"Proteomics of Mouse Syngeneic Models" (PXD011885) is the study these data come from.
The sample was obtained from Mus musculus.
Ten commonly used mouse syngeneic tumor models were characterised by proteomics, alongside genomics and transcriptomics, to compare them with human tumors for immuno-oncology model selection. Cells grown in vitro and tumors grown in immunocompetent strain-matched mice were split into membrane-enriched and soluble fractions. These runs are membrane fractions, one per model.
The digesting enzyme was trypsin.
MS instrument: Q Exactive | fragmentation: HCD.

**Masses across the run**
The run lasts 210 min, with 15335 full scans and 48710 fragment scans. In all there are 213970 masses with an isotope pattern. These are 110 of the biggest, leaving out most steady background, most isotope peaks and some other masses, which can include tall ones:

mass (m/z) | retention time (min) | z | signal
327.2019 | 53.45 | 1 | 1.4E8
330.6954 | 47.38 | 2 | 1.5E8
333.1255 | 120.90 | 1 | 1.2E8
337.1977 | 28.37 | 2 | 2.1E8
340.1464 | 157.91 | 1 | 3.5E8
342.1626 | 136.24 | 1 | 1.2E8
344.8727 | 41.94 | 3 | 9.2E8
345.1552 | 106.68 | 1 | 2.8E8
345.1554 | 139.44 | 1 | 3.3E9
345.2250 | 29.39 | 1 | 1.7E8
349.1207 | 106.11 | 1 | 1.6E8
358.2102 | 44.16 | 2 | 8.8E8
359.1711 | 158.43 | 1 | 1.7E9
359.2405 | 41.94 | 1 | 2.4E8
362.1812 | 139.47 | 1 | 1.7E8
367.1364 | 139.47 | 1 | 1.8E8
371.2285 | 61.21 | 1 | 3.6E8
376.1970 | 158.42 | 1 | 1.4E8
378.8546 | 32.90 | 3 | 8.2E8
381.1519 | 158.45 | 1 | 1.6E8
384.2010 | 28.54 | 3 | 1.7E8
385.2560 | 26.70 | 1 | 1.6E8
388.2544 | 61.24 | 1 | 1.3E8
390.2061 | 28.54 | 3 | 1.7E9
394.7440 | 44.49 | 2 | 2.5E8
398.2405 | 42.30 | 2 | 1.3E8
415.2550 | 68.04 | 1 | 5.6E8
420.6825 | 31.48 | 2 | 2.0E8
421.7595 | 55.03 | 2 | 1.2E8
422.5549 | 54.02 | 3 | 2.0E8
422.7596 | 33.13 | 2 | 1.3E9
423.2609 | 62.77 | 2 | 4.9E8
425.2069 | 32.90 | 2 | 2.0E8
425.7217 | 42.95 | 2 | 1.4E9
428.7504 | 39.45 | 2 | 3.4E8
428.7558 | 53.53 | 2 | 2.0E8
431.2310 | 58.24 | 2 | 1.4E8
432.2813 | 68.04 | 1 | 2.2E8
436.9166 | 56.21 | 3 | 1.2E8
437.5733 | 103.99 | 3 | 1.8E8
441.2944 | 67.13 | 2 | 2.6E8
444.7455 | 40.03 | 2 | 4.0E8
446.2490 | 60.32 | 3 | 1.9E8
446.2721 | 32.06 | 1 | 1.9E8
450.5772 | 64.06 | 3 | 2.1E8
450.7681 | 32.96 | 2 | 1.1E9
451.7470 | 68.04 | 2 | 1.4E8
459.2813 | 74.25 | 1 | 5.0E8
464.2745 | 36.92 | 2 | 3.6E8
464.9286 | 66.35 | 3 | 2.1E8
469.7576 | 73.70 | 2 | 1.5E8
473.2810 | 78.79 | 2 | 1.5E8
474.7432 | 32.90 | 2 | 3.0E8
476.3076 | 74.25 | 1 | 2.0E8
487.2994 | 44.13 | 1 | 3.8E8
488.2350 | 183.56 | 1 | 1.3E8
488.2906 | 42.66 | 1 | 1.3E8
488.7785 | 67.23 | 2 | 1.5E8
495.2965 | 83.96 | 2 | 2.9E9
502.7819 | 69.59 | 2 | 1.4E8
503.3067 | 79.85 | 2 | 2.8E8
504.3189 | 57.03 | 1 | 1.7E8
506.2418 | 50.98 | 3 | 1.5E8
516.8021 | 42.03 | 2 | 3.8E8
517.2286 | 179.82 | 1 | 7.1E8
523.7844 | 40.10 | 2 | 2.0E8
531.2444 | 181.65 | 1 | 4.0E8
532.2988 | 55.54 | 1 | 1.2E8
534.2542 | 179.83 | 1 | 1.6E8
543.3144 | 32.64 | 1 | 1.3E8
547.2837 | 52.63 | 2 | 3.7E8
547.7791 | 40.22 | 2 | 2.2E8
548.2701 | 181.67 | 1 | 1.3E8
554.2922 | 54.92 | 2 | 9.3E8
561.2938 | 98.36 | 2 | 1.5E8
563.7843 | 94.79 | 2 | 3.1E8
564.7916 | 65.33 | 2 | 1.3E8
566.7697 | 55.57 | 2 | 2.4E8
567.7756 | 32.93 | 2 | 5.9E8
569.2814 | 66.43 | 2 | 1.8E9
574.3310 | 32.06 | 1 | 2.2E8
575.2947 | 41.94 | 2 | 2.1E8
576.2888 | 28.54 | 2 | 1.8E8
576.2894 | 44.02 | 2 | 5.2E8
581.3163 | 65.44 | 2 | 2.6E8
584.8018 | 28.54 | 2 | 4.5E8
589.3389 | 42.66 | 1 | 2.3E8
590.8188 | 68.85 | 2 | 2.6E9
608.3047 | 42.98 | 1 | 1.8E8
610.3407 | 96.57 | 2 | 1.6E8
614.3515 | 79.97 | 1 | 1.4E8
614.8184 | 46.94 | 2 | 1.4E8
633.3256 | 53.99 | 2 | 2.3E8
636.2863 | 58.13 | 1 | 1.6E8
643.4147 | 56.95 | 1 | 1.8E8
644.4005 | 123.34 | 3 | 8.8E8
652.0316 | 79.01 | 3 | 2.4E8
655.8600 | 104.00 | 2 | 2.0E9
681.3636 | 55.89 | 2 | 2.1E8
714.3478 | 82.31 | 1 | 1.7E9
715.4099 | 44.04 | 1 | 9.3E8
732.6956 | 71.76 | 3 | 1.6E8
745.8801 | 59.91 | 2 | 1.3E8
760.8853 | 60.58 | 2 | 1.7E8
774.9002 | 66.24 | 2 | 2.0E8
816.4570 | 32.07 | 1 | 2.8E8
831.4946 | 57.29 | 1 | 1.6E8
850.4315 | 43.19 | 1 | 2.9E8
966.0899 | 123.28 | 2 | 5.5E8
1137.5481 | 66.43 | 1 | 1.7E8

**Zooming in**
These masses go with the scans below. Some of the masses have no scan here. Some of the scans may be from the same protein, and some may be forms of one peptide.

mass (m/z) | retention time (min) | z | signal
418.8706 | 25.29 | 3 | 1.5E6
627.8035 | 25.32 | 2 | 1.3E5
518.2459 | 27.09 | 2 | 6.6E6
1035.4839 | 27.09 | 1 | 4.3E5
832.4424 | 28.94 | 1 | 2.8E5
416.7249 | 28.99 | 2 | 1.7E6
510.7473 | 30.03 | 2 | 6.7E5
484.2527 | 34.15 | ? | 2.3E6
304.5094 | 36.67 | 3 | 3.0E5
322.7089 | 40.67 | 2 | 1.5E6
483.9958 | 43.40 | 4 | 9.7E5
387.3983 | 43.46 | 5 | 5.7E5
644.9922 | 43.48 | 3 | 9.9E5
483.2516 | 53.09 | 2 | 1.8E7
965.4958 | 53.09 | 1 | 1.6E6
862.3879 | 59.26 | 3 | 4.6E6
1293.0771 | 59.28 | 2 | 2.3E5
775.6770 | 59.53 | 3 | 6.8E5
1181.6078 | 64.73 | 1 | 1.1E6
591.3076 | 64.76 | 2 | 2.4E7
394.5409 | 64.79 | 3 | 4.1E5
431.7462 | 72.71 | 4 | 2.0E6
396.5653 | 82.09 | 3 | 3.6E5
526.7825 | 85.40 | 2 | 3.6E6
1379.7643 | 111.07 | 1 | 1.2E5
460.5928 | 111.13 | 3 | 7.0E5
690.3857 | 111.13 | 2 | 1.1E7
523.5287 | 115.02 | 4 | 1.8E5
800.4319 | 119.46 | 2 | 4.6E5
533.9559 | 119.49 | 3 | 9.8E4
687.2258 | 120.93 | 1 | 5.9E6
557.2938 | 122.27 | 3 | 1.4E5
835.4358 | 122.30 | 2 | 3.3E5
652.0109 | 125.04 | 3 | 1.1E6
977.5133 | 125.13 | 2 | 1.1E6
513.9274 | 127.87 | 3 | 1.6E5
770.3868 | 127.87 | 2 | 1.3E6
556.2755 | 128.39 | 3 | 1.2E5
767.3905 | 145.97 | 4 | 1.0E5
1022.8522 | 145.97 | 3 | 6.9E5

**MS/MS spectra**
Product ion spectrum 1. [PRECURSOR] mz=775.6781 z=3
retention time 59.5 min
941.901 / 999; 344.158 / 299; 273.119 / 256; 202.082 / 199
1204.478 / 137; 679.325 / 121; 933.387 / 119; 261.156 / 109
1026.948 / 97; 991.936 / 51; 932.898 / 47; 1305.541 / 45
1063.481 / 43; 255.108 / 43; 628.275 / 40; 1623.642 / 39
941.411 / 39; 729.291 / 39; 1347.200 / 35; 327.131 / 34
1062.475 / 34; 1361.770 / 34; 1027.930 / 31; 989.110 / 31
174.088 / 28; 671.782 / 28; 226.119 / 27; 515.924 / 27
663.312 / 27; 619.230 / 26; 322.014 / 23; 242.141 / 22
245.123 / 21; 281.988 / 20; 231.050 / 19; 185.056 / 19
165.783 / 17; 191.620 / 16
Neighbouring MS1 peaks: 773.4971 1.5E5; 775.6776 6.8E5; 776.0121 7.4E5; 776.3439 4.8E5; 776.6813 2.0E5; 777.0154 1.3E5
Candidate sequences:
1. NSAAVPGEEEREDFDTSTENK - highly likely
Source protein: a variant or close relative of Bromodomain adjacent to zinc finger domain protein 1A (Baz1a, O88379)
Interpreted peaks: a2 at 174.088, b2-NH3 at 185.056, b2 at 202.082, a3 at 245.123, b3-H2O at 255.108, y2 at 261.156, b3 at 273.119, b4-NH3 at 327.131, b4 at 344.158, y6 at 679.325, y16-H2O++ at 932.898, y16-NH3++ at 933.387, y16++ at 941.901, y18++ at 1026.948, y19++ at 1062.475

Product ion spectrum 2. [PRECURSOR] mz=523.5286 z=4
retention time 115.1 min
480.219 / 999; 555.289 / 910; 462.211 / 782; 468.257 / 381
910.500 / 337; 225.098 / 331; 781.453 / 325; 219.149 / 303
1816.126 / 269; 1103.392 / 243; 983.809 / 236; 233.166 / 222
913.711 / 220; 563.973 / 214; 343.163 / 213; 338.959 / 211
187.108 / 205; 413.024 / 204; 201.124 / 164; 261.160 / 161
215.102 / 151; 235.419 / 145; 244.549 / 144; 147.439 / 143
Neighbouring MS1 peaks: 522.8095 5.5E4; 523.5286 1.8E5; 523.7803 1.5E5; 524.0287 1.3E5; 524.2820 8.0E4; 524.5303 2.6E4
Candidate sequences:
1. HSPSALQDVFVELLSPHSK - highly likely
Source protein: Bromodomain adjacent to zinc finger domain protein 1A (Baz1a, O88379)
Interpreted peaks: int. DV-CO at 187.108, int. LS at 201.124, int. DV at 215.102, b2 at 225.098, y7+++ at 261.160, int. QDV at 343.163, b5-H2O at 462.211, y4 at 468.257, b5 at 480.219, y5 at 555.289, y7 at 781.453, y8 at 910.500

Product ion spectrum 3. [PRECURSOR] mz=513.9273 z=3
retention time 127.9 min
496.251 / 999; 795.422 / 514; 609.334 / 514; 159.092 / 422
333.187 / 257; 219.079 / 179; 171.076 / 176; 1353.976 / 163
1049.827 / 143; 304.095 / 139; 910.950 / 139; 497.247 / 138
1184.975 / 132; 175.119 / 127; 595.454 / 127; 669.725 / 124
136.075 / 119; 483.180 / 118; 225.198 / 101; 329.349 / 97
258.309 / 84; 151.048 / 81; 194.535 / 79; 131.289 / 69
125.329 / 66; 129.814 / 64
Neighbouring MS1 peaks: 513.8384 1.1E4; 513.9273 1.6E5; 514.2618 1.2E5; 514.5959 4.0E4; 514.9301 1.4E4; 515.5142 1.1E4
Candidate sequences:
1. DMGLSLQWLYSAR - almost certain
Source protein: Transferrin receptor protein 1 (Tfrc, Q62351)
Interpreted peaks: imm(Y) at 136.075, imm(W) at 159.092, y1 at 175.119, a2 at 219.079, b3 at 304.095, y3 at 333.187, y4 at 496.251, y5 at 609.334, y6 at 795.422

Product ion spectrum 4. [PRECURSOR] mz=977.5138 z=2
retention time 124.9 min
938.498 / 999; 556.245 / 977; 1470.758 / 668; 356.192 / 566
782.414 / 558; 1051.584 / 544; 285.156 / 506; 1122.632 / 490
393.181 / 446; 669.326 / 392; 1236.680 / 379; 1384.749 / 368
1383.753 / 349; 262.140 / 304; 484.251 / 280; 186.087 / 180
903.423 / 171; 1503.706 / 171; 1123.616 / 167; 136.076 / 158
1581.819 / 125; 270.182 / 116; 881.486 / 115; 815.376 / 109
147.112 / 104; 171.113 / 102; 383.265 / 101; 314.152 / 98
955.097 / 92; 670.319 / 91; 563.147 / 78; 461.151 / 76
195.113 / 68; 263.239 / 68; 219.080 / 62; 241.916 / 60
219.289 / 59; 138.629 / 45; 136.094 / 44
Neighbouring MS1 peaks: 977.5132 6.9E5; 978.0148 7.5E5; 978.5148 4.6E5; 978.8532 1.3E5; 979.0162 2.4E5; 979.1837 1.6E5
Candidate sequences:
1. VANAQSFNAIGVLIYMDK - almost certain
Source protein: Transferrin receptor protein 1 (Tfrc, Q62351)
Interpreted peaks: imm(Y) at 136.076, y1 at 147.112, b2 at 171.113, int. AN at 186.087, y2 at 262.140, int. IGV at 270.182, b3 at 285.156, b4 at 356.192, int. IGVL at 383.265, y3 at 393.181, b5 at 484.251, y4 at 556.245, y5 at 669.326, y6 at 782.414, b8-NH3 at 815.376, y7 at 881.486, b9 at 903.423, y8 at 938.498, y9 at 1051.584, y10 at 1122.632, y11 at 1236.680, y12 at 1383.753, y12 isotope at 1384.749, y13 at 1470.758, y14-NH3 at 1581.819

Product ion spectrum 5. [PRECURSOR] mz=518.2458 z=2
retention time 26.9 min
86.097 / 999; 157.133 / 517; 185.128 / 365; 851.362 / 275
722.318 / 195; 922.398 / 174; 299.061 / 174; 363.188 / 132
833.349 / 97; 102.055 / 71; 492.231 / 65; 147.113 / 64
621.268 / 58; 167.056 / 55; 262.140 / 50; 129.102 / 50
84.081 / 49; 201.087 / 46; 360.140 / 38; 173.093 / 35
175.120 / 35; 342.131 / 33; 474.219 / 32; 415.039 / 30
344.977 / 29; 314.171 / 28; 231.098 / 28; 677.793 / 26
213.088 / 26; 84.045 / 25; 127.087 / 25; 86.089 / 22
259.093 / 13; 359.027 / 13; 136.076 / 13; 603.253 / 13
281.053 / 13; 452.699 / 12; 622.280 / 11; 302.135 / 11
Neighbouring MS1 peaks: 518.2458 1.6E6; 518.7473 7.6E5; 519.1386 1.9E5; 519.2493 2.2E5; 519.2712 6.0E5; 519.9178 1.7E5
Candidate sequences:
1. LAETEETDK - almost certain
Source protein: Transferrin receptor protein 1 (Tfrc, Q62351)
Interpreted peaks: imm(E-H2O) at 84.045, imm(K-NH3) at 84.081, imm(L/I) at 86.097, imm(E) at 102.055, y1-H2O at 129.102, y1 at 147.113, a2 at 157.133, int. AE-CO at 173.093, b2 at 185.128, int. AE at 201.087, int. ET-H2O at 213.088, int. ET at 231.098, int. EE at 259.093, y2 at 262.140, y5-H2O++ at 302.135, b3 at 314.171, int. ETE-H2O at 342.131, int. ETE at 360.140, y3 at 363.188, y8-H2O++ at 452.699, y4-H2O at 474.219, y4 at 492.231, y5 at 621.268, y6 at 722.318, y7-H2O at 833.349, y7 at 851.362, y8 at 922.398

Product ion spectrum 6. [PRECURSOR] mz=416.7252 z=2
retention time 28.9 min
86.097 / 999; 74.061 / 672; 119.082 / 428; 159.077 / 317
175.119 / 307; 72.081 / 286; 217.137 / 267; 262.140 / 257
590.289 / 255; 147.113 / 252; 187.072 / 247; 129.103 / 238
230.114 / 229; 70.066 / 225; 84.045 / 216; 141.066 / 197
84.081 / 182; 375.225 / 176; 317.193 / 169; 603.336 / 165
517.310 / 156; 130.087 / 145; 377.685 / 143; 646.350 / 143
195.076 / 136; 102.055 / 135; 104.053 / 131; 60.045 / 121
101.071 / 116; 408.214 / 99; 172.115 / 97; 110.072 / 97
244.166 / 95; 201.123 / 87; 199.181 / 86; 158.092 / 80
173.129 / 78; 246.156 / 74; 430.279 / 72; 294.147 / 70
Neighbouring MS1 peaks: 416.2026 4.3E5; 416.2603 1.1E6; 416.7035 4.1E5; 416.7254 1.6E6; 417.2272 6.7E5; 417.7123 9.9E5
Candidate sequences:
1. TQEVLDK - highly likely
Source protein: Long-chain-fatty-acid--CoA ligase 5 (Acsl5, Q8JZR0)
Interpreted peaks: imm(V) at 72.081, a1 at 74.061, imm(E-H2O) at 84.045, imm(K-NH3) at 84.081, imm(L/I) at 86.097, imm(Q) at 101.071, imm(E) at 102.055, y1-H2O at 129.103, y1-NH3 at 130.087, y1 at 147.113, b2 at 230.114, y2 at 262.140, y3 at 375.225, precursor-NH3++ at 408.214, y5 at 603.336

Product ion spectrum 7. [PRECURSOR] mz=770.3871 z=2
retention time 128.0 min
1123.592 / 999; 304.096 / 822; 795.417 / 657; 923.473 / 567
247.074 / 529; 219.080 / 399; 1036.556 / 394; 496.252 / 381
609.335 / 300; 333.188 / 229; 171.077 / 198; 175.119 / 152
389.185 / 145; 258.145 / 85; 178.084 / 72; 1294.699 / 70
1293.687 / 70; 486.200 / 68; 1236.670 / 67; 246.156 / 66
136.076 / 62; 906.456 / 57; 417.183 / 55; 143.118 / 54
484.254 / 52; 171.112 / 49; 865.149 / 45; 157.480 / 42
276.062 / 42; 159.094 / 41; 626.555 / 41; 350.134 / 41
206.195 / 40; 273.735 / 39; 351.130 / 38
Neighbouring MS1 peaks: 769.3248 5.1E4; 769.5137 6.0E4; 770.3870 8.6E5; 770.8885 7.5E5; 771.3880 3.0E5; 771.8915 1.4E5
The same neutral mass as scan 3, in a different charge state and at about the same time. Shared peaks include that scan's b3, y1, y3, y4, y5 and y6.
Candidate sequences:
1. DMGLSLQWLYSAR - almost certain
Source protein: Transferrin receptor protein 1 (Tfrc, Q62351)
Interpreted peaks: imm(Y) at 136.076, int. GL-CO at 143.118, imm(W) at 159.094, int. GL at 171.112, y1 at 175.119, a2 at 219.080, y2 at 246.156, b2 at 247.074, int. GLS at 258.145, b3 at 304.096, y3 at 333.188, a4 at 389.185, b4 at 417.183, b5-H2O at 486.200, y4 at 496.252, y5 at 609.335, y6 at 795.417, y7 at 923.473, y8 at 1036.556, y9 at 1123.592, y10 at 1236.670, y11 at 1293.687, y11 isotope at 1294.699

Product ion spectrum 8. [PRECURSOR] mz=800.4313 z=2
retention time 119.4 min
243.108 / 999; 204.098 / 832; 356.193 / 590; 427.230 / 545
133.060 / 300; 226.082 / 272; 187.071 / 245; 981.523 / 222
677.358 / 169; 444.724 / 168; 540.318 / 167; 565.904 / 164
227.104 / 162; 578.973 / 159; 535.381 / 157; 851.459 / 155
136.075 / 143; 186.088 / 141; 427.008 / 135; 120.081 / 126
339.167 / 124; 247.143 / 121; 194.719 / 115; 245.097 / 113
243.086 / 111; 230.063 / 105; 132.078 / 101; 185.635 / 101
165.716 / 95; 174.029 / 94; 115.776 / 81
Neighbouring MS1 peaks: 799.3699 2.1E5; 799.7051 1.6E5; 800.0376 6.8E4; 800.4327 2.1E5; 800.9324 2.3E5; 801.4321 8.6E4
Candidate sequences:
1. NQLALATWTIQGVAN - highly likely
Source protein: Transferrin receptor protein 1 (Tfrc, Q62351)
Interpreted peaks: y1 at 133.060, y2-H2O at 186.088, y2-NH3 at 187.071, y2 at 204.098, b2-NH3 at 226.082, b2 at 243.108, b3-NH3 at 339.167, b3 at 356.193, b4 at 427.230, b5 at 540.318, b9-H2O at 981.523

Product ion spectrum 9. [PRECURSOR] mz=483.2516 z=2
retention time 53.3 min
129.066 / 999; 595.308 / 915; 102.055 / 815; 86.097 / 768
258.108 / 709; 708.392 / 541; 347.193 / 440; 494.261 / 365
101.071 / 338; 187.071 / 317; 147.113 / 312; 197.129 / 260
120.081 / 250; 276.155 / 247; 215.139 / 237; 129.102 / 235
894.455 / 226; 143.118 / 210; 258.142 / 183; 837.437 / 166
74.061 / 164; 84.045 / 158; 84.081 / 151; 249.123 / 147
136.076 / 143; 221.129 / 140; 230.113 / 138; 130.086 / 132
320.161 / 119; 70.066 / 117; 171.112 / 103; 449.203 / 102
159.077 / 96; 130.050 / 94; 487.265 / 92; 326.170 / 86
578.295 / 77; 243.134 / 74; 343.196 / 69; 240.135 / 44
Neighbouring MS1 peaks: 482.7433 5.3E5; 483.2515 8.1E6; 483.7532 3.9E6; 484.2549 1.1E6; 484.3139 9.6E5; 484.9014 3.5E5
Candidate sequences:
1. AGEITFAEK - almost certain
Source protein: Transferrin receptor protein 1 (Tfrc, Q62351)
Interpreted peaks: imm(T) at 74.061, imm(E-H2O) at 84.045, imm(K-NH3) at 84.081, imm(L/I) at 86.097, a2 at 101.071, imm(E) at 102.055, imm(F) at 120.081, b2 at 129.066, y1-H2O at 129.102, y1-NH3 at 130.086, y1 at 147.113, int. GE-CO at 159.077, int. GE at 187.071, int. IT-H2O at 197.129, int. IT at 215.139, int. TF-CO at 221.129, a3 at 230.113, int. EI at 243.134, int. TF at 249.123, b3 at 258.108, y2-H2O at 258.142, y2 at 276.155, int. TFA at 320.161, y3 at 347.193, int. TFAE at 449.203, y4 at 494.261, y5 at 595.308, y6 at 708.392, y7 at 837.437, y8 at 894.455

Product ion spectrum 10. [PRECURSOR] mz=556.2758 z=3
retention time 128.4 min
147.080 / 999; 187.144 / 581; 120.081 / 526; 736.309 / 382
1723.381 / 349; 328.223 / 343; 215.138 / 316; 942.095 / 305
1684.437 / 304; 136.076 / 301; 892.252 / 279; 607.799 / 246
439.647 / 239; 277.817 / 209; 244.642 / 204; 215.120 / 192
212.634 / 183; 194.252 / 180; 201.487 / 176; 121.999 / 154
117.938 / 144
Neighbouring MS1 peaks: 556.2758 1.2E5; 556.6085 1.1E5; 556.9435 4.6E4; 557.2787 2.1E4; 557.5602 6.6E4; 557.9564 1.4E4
Candidate sequences:
1. TIILMDPFDDDLMK - about even
Source protein: Long-chain-fatty-acid--CoA ligase 5 (Acsl5, Q8JZR0), if the peptide is right
Interpreted peaks: imm(F) at 120.081, a2 at 187.144, b2 at 215.138, b3 at 328.223, y6 at 736.309

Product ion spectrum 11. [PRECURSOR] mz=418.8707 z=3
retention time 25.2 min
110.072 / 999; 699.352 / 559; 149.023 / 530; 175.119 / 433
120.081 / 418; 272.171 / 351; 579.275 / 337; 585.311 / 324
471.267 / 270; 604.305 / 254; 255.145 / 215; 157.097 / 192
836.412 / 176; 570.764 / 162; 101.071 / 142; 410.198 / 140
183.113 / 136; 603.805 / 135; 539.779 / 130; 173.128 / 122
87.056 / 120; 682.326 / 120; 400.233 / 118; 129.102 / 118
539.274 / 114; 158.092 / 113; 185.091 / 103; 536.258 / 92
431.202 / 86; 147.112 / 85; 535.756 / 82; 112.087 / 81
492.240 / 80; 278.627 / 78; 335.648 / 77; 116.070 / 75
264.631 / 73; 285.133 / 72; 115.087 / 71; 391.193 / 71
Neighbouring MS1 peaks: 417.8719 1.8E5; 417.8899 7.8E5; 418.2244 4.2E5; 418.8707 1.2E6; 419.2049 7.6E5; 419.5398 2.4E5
Candidate sequences:
1. PSSFHNNAQPR - almost certain
Source protein: Bromodomain adjacent to zinc finger domain protein 1A (Baz1a, O88379)
Interpreted peaks: imm(N) at 87.056, imm(Q) at 101.071, imm(H) at 110.072, imm(R-NH3) at 112.087, imm(F) at 120.081, a2 at 157.097, y1-NH3 at 158.092, y1 at 175.119, b2 at 185.091, y2-NH3 at 255.145, y2 at 272.171, b5++ at 278.627, int. FH at 285.133, b6++ at 335.648, y3 at 400.233, y7-NH3++ at 410.198, y4 at 471.267, y8++ at 492.240, y9++ at 535.756, y9++ isotope at 536.258, y10-NH3++ at 570.764, y10++ at 579.275, y5 at 585.311, y6-NH3 at 682.326, y6 at 699.352, y7 at 836.412

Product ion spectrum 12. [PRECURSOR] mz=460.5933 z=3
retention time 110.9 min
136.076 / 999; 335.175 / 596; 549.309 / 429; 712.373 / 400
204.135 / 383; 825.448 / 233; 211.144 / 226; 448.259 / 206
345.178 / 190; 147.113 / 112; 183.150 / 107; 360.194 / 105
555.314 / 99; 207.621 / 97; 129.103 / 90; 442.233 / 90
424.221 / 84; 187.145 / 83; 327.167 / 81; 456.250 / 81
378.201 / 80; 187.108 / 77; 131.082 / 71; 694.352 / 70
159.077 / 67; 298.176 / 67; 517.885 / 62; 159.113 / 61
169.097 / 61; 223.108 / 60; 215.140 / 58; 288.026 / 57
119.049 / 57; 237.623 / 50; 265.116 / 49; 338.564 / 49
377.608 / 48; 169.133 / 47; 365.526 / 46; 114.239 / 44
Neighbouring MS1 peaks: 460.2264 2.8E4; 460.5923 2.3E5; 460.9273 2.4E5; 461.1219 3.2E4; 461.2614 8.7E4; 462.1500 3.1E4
Candidate sequences:
1. VSASPLLYTLMGK - almost certain
Source protein: Transferrin receptor protein 1 (Tfrc, Q62351)
Interpreted peaks: y1-H2O at 129.103, int. SA-CO at 131.082, imm(Y) at 136.076, y1 at 147.113, int. SA at 159.077, a2 at 159.113, b2-H2O at 169.097, int. PL-CO at 183.150, b2 at 187.108, int. TL-CO at 187.145, y2 at 204.135, int. PL at 211.144, int. TL at 215.140, int. SPL at 298.176, b4-H2O at 327.167, y3 at 335.175, b4 at 345.178, int. LYT-H2O at 360.194, int. LYT at 378.201, b5-H2O at 424.221, b5 at 442.233, y4 at 448.259, y5 at 549.309, b6 at 555.314, y6-H2O at 694.352, y6 at 712.373, y7 at 825.448

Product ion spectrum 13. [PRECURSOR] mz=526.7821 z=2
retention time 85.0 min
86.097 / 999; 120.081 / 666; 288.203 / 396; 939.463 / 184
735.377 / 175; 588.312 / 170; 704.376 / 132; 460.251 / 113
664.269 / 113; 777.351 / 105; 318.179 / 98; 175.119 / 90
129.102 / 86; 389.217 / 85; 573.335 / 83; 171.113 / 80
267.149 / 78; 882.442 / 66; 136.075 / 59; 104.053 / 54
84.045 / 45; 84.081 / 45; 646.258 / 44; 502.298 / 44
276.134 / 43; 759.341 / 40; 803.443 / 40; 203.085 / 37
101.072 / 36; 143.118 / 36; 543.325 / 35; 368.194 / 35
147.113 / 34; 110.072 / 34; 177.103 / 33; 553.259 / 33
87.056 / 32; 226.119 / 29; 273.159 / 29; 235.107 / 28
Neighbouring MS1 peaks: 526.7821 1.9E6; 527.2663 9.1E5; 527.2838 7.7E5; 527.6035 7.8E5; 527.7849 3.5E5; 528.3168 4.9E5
Candidate sequences:
1. IGFFQGDIR - almost certain
Source protein: Long-chain-fatty-acid--CoA ligase 5 (Acsl5, Q8JZR0) (or a close relative)
Interpreted peaks: imm(Q-NH3) at 84.045, imm(L/I) at 86.097, imm(Q) at 101.072, imm(F) at 120.081, a2 at 143.118, b2 at 171.113, y1 at 175.119, int. FQ at 276.134, y2 at 288.203, b3 at 318.179, y6++ at 368.194, y4 at 460.251, y5 at 588.312, y6 at 735.377, y7 at 882.442, y8 at 939.463
Apparently also in the isolation window: EHGPENIVMAIAGNK [z=3] - y1 at 147.113, y4 at 389.217, y5 at 502.298, y6 at 573.335, b6 at 664.269, y7 at 704.376, b7 at 777.351, y8 at 803.443

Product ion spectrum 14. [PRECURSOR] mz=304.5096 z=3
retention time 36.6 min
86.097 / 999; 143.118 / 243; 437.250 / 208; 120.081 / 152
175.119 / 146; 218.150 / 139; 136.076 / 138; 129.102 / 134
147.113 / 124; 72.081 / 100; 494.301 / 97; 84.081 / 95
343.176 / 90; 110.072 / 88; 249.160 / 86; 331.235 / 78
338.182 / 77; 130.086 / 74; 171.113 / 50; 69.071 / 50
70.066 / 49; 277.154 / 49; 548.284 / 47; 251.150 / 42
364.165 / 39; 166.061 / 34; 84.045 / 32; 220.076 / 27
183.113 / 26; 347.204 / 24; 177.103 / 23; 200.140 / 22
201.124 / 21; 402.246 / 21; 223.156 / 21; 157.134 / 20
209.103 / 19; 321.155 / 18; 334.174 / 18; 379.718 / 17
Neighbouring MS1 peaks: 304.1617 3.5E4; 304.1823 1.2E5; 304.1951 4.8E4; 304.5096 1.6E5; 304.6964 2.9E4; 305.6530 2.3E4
Candidate sequences:
1. ILHALC[Carbamidomethyl]GK - almost certain
Source protein: Bromodomain adjacent to zinc finger domain protein 1A (Baz1a, O88379)
Interpreted peaks: imm(K-NH3) at 84.081, imm(L/I) at 86.097, imm(H) at 110.072, y1-H2O at 129.102, y1-NH3 at 130.086, y1 at 147.113, y6++ at 343.176, y3 at 364.165, y5 at 548.284

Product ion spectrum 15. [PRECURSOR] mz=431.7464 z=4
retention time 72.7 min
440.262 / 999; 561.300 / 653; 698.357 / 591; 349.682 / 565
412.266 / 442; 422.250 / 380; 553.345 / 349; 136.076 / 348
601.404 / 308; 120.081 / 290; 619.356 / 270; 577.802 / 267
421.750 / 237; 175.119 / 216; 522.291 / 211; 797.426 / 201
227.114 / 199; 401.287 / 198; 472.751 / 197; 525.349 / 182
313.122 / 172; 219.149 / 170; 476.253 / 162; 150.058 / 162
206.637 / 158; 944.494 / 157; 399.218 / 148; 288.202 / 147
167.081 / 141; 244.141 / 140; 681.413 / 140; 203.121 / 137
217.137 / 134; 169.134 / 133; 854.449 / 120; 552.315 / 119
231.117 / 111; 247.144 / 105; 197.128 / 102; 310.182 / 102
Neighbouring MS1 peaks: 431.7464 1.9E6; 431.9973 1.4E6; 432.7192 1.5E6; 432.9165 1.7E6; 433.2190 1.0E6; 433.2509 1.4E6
Candidate sequences:
1. SRPVLQVFVHGESLR - almost certain
Source protein: Long-chain-fatty-acid--CoA ligase 5 (Acsl5, Q8JZR0)
Interpreted peaks: imm(F) at 120.081, int. PV-CO at 169.134, y1 at 175.119, int. PV at 197.128, int. VF-CO at 219.149, b2-NH3 at 227.114, b2 at 244.141, int. VF at 247.144, y2 at 288.202, y6++ at 349.682, y7++ at 399.218, a4 at 412.266, b4-H2O at 422.250, b4 at 440.262, y8++ at 472.751, a5 at 525.349, b5 at 553.345, y5 at 561.300, y10-NH3++ at 577.802, y6 at 698.357, y7 at 797.426, y8 at 944.494

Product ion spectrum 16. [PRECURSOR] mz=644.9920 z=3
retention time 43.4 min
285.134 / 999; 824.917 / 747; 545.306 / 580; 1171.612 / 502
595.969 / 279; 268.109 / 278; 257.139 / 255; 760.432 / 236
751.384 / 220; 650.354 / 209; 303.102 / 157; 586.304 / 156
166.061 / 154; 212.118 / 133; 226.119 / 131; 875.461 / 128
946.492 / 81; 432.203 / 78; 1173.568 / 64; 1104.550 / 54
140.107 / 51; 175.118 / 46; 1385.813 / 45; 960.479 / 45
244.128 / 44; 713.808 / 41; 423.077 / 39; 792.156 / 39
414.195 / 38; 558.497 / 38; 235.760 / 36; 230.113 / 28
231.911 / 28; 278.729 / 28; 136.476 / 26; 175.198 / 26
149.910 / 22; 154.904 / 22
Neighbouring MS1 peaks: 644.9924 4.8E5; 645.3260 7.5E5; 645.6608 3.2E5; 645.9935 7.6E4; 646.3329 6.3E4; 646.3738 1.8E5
Candidate sequences:
1. FHFSDKPQADSKPVSSR - almost certain
Source protein: Bromodomain adjacent to zinc finger domain protein 1A (Baz1a, O88379)
Interpreted peaks: y1 at 175.118, int. PQ at 226.119, int. DK at 244.128, a2 at 257.139, b2 at 285.134, b3-H2O at 414.195, b3 at 432.203, y5 at 545.306, y11++ at 586.304, y16+++ at 595.969, y12++ at 650.354, y14++ at 751.384, y7 at 760.432, y15++ at 824.917, y8 at 875.461, y9 at 946.492, y11 at 1171.612

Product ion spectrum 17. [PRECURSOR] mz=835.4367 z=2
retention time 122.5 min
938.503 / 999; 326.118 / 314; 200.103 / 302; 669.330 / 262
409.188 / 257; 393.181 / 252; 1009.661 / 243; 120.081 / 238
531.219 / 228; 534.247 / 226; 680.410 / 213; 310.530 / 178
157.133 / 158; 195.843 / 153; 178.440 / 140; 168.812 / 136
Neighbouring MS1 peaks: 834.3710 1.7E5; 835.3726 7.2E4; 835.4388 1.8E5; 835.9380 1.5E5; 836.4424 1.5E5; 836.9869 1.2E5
Against scan 4, the neutral mass is about 284.15 Da lighter. Shared peaks include scan 4's y3, y5 and y8. Shifted by that mass: that scan's b5 to 200.103 (b2 here).
Candidate sequences:
1. AQSFNAIGVLIYMDK - highly likely
Source protein: Transferrin receptor protein 1 (Tfrc, Q62351)
Interpreted peaks: imm(F) at 120.081, b2 at 200.103, y3 at 393.181, b5-NH3 at 531.219, y5 at 669.330, y8 at 938.503

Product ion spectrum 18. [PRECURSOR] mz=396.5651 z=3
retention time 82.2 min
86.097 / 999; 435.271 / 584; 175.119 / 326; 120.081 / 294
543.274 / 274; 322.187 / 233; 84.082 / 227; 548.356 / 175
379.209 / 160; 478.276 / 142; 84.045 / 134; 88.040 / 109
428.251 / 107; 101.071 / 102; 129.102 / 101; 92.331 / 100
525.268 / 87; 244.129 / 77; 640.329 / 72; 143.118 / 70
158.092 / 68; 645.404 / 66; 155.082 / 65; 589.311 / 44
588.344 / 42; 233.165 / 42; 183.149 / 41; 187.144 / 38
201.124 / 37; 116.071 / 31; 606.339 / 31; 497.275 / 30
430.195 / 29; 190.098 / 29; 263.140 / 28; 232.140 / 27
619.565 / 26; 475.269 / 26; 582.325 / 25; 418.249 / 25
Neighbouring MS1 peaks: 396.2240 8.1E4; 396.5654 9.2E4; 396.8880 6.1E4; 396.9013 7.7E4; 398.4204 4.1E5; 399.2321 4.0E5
Candidate sequences:
1. KDAIDPLLFR - almost certain
Source protein: Bromodomain adjacent to zinc finger domain protein 1A (Baz1a, O88379)
Interpreted peaks: imm(K-NH3) at 84.082, imm(L/I) at 86.097, imm(D) at 88.040, imm(F) at 120.081, y1-NH3 at 158.092, y1 at 175.119, b2 at 244.129, b5-H2O++ at 263.140, y2 at 322.187, y3-NH3 at 418.249, b4 at 428.251, y3 at 435.271, b5-H2O at 525.268, b5 at 543.274, y4 at 548.356, b6 at 640.329, y5 at 645.404

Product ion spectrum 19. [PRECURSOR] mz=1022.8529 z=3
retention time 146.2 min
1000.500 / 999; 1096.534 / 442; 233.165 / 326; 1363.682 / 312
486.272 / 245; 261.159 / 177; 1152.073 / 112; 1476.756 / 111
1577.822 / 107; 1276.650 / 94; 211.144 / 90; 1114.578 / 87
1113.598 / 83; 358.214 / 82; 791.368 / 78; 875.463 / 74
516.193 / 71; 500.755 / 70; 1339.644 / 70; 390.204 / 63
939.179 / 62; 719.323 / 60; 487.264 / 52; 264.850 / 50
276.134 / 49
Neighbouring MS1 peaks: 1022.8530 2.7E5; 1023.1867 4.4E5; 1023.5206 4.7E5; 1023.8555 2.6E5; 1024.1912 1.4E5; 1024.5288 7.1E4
Candidate sequences:
1. FLEPIFQPTSDDVTISYLPLAHMFER - highly likely
Source protein: Long-chain-fatty-acid--CoA ligase 5 (Acsl5, Q8JZR0)
Interpreted peaks: int. PI at 211.144, a2 at 233.165, b2 at 261.159, int. FQ at 276.134, int. PIF at 358.214, b3 at 390.204, int. PIFQ at 486.272, b4 at 487.264, y8++ at 500.755, int. PTSDD at 516.193, y5 at 719.323, b7 at 875.463, y8 at 1000.500, y19++ at 1096.534, y9 at 1113.598, y20-NH3++ at 1152.073, y10 at 1276.650, y11 at 1363.682, y12 at 1476.756, y13 at 1577.822

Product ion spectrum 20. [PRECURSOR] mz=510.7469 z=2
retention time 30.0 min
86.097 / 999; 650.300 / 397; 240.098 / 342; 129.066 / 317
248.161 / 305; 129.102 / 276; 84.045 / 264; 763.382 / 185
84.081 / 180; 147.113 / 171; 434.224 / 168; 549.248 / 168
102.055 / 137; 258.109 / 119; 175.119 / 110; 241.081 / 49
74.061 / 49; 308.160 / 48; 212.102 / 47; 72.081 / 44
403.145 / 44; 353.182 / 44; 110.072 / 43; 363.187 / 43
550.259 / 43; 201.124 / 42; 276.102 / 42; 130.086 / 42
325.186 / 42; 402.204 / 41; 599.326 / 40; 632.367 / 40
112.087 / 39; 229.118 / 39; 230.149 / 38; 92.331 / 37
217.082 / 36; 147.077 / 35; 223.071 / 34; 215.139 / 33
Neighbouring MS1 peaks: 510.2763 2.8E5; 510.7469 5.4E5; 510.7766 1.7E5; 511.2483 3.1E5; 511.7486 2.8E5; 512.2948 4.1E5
Candidate sequences:
1. EQITDADTK - almost certain
Source protein: Bromodomain adjacent to zinc finger domain protein 1A (Baz1a, O88379)
Interpreted peaks: imm(T) at 74.061, imm(E-H2O) at 84.045, imm(K-NH3) at 84.081, imm(L/I) at 86.097, a1 at 102.055, y1-H2O at 129.102, y1-NH3 at 130.086, y1 at 147.113, int. IT at 215.139, int. TD at 217.082, y2-H2O at 230.149, b2-H2O at 240.098, b2-NH3 at 241.081, y2 at 248.161, b2 at 258.109, b3-H2O at 353.182, y3 at 363.187, int. TDAD at 403.145, y4 at 434.224, y5 at 549.248, y6 at 650.300, y7 at 763.382

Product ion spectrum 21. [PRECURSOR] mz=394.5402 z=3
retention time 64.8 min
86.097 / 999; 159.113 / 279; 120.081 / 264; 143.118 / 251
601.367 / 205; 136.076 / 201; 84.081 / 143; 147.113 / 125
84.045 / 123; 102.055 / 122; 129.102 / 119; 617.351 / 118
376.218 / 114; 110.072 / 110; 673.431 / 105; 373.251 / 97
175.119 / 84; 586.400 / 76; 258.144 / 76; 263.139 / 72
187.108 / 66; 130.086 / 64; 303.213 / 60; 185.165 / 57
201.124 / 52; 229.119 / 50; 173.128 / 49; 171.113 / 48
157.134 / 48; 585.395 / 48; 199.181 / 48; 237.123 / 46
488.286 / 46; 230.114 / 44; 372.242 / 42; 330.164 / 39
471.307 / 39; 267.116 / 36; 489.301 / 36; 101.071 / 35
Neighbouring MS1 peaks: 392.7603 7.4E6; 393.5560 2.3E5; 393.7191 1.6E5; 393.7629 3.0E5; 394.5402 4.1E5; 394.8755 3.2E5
Candidate sequences:
1. LDTYEALTQK - almost certain
Source protein: Transferrin receptor protein 1 (Tfrc, Q62351)
Interpreted peaks: imm(E-H2O) at 84.045, imm(K-NH3) at 84.081, imm(L/I) at 86.097, imm(Q) at 101.071, imm(E) at 102.055, y1-H2O at 129.102, y1-NH3 at 130.086, imm(Y) at 136.076, y1 at 147.113, a2 at 201.124, b2 at 229.119, y2-NH3 at 258.144, b3 at 330.164, y3 at 376.218, y4 at 489.301

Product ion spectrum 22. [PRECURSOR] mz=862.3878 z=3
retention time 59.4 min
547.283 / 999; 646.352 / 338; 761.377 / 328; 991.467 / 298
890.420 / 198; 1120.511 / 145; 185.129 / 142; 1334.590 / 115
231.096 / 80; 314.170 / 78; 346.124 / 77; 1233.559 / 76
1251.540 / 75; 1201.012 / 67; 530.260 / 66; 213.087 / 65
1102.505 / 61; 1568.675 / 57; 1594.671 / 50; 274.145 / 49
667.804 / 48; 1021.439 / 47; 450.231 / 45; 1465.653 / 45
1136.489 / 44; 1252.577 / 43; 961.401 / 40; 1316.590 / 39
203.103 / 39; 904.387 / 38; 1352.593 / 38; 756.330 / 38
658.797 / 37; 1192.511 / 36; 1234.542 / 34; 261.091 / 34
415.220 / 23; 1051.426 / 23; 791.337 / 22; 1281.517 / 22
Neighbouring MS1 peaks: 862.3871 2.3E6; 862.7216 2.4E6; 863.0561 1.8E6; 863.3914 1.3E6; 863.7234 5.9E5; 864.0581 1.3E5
Candidate sequences:
1. LAETEETDKSETMETEDVPTSSR - almost certain
Source protein: Transferrin receptor protein 1 (Tfrc, Q62351)
Interpreted peaks: b2 at 185.129, int. ET-CO at 203.103, int. ET-H2O at 213.087, int. ET at 231.096, int. ME at 261.091, y5++ at 274.145, b3 at 314.170, int. ETD at 346.124, b4 at 415.220, y4 at 450.231, y5-NH3 at 530.260, y5 at 547.283, y6 at 646.352, b12-H2O++ at 658.797, b12++ at 667.804, y7 at 761.377, y8 at 890.420, b17-H2O++ at 961.401, y9 at 991.467, y18++ at 1021.439, y10-H2O at 1102.505, y10 at 1120.511, y20++ at 1136.489, y21-NH3++ at 1192.511, y21++ at 1201.012, b11 at 1233.559, y11 at 1251.540, b12-H2O at 1316.590, b12 at 1334.590, y12 at 1352.593, y14 at 1568.675, b14 at 1594.671

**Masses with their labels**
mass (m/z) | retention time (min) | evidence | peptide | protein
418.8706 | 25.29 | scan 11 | PSSFHNNAQPR | Baz1a
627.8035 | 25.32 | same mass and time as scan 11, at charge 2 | PSSFHNNAQPR | Baz1a
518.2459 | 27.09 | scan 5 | LAETEETDK | Tfrc
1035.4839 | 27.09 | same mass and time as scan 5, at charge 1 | LAETEETDK | Tfrc
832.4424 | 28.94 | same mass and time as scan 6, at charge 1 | TQEVLDK | Acsl5
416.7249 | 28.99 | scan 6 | TQEVLDK | Acsl5
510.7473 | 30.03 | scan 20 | EQITDADTK | Baz1a
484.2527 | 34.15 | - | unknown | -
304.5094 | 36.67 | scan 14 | ILHALC[Carbamidomethyl]GK | Baz1a
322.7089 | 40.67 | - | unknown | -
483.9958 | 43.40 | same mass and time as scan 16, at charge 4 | FHFSDKPQADSKPVSSR | Baz1a
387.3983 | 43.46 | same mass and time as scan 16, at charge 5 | FHFSDKPQADSKPVSSR | Baz1a
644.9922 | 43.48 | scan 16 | FHFSDKPQADSKPVSSR | Baz1a
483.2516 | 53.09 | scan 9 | AGEITFAEK | Tfrc
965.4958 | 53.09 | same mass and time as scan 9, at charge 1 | AGEITFAEK | Tfrc
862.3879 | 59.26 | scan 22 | LAETEETDKSETMETEDVPTSSR | Tfrc
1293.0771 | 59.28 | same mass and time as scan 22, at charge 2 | LAETEETDKSETMETEDVPTSSR | Tfrc
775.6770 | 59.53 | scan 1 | NSAAVPGEEEREDFDTSTENK | a variant or close relative of Baz1a
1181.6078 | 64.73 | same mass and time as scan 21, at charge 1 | LDTYEALTQK | Tfrc
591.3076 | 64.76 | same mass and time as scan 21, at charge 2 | LDTYEALTQK | Tfrc
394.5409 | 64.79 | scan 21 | LDTYEALTQK | Tfrc
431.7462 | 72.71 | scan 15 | SRPVLQVFVHGESLR | Acsl5
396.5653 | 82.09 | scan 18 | KDAIDPLLFR | Baz1a
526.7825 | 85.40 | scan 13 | IGFFQGDIR | Acsl5 (or a close relative)
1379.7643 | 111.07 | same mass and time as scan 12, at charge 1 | VSASPLLYTLMGK | Tfrc
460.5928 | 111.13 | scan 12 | VSASPLLYTLMGK | Tfrc
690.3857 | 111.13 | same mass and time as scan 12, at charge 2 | VSASPLLYTLMGK | Tfrc
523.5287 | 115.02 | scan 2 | HSPSALQDVFVELLSPHSK | Baz1a
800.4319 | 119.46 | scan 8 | NQLALATWTIQGVAN | Tfrc
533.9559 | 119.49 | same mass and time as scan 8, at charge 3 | NQLALATWTIQGVAN | Tfrc
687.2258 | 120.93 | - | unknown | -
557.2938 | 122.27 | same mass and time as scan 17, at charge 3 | AQSFNAIGVLIYMDK | Tfrc
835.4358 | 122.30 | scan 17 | AQSFNAIGVLIYMDK | Tfrc
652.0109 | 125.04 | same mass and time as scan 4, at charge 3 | VANAQSFNAIGVLIYMDK | Tfrc
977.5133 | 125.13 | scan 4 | VANAQSFNAIGVLIYMDK | Tfrc
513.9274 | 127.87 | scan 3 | DMGLSLQWLYSAR | Tfrc
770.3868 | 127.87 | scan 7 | DMGLSLQWLYSAR | Tfrc
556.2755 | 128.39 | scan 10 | TIILMDPFDDDLMK (uncertain) | Acsl5, if the peptide is right
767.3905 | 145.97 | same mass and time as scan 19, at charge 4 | FLEPIFQPTSDDVTISYLPLAHMFER | Acsl5
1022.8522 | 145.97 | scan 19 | FLEPIFQPTSDDVTISYLPLAHMFER | Acsl5

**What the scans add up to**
- Scans 1, 2, 11, 14, 16, 18 and 20: 7 peptides of Bromodomain adjacent to zinc finger domain protein 1A (Baz1a, O88379) or of its close relatives.
- Scans 3, 4, 5, 7, 8, 9, 12, 17, 21 and 22: 9 peptides of Transferrin receptor protein 1 (Tfrc, Q62351). These scans cover residues 101-123, 261-287, 499-511, 573-582, 637-649 and 736-750 of its 763 residues.
- Scans 6, 13, 15 and 19: 4 peptides of Long-chain-fatty-acid--CoA ligase 5 (Acsl5, Q8JZR0). These scans cover residues 288-313, 326-334, 511-517 and 565-579 of its 683 residues. 1 of the peptides could also come from a close relative. Scan 10 may belong here too.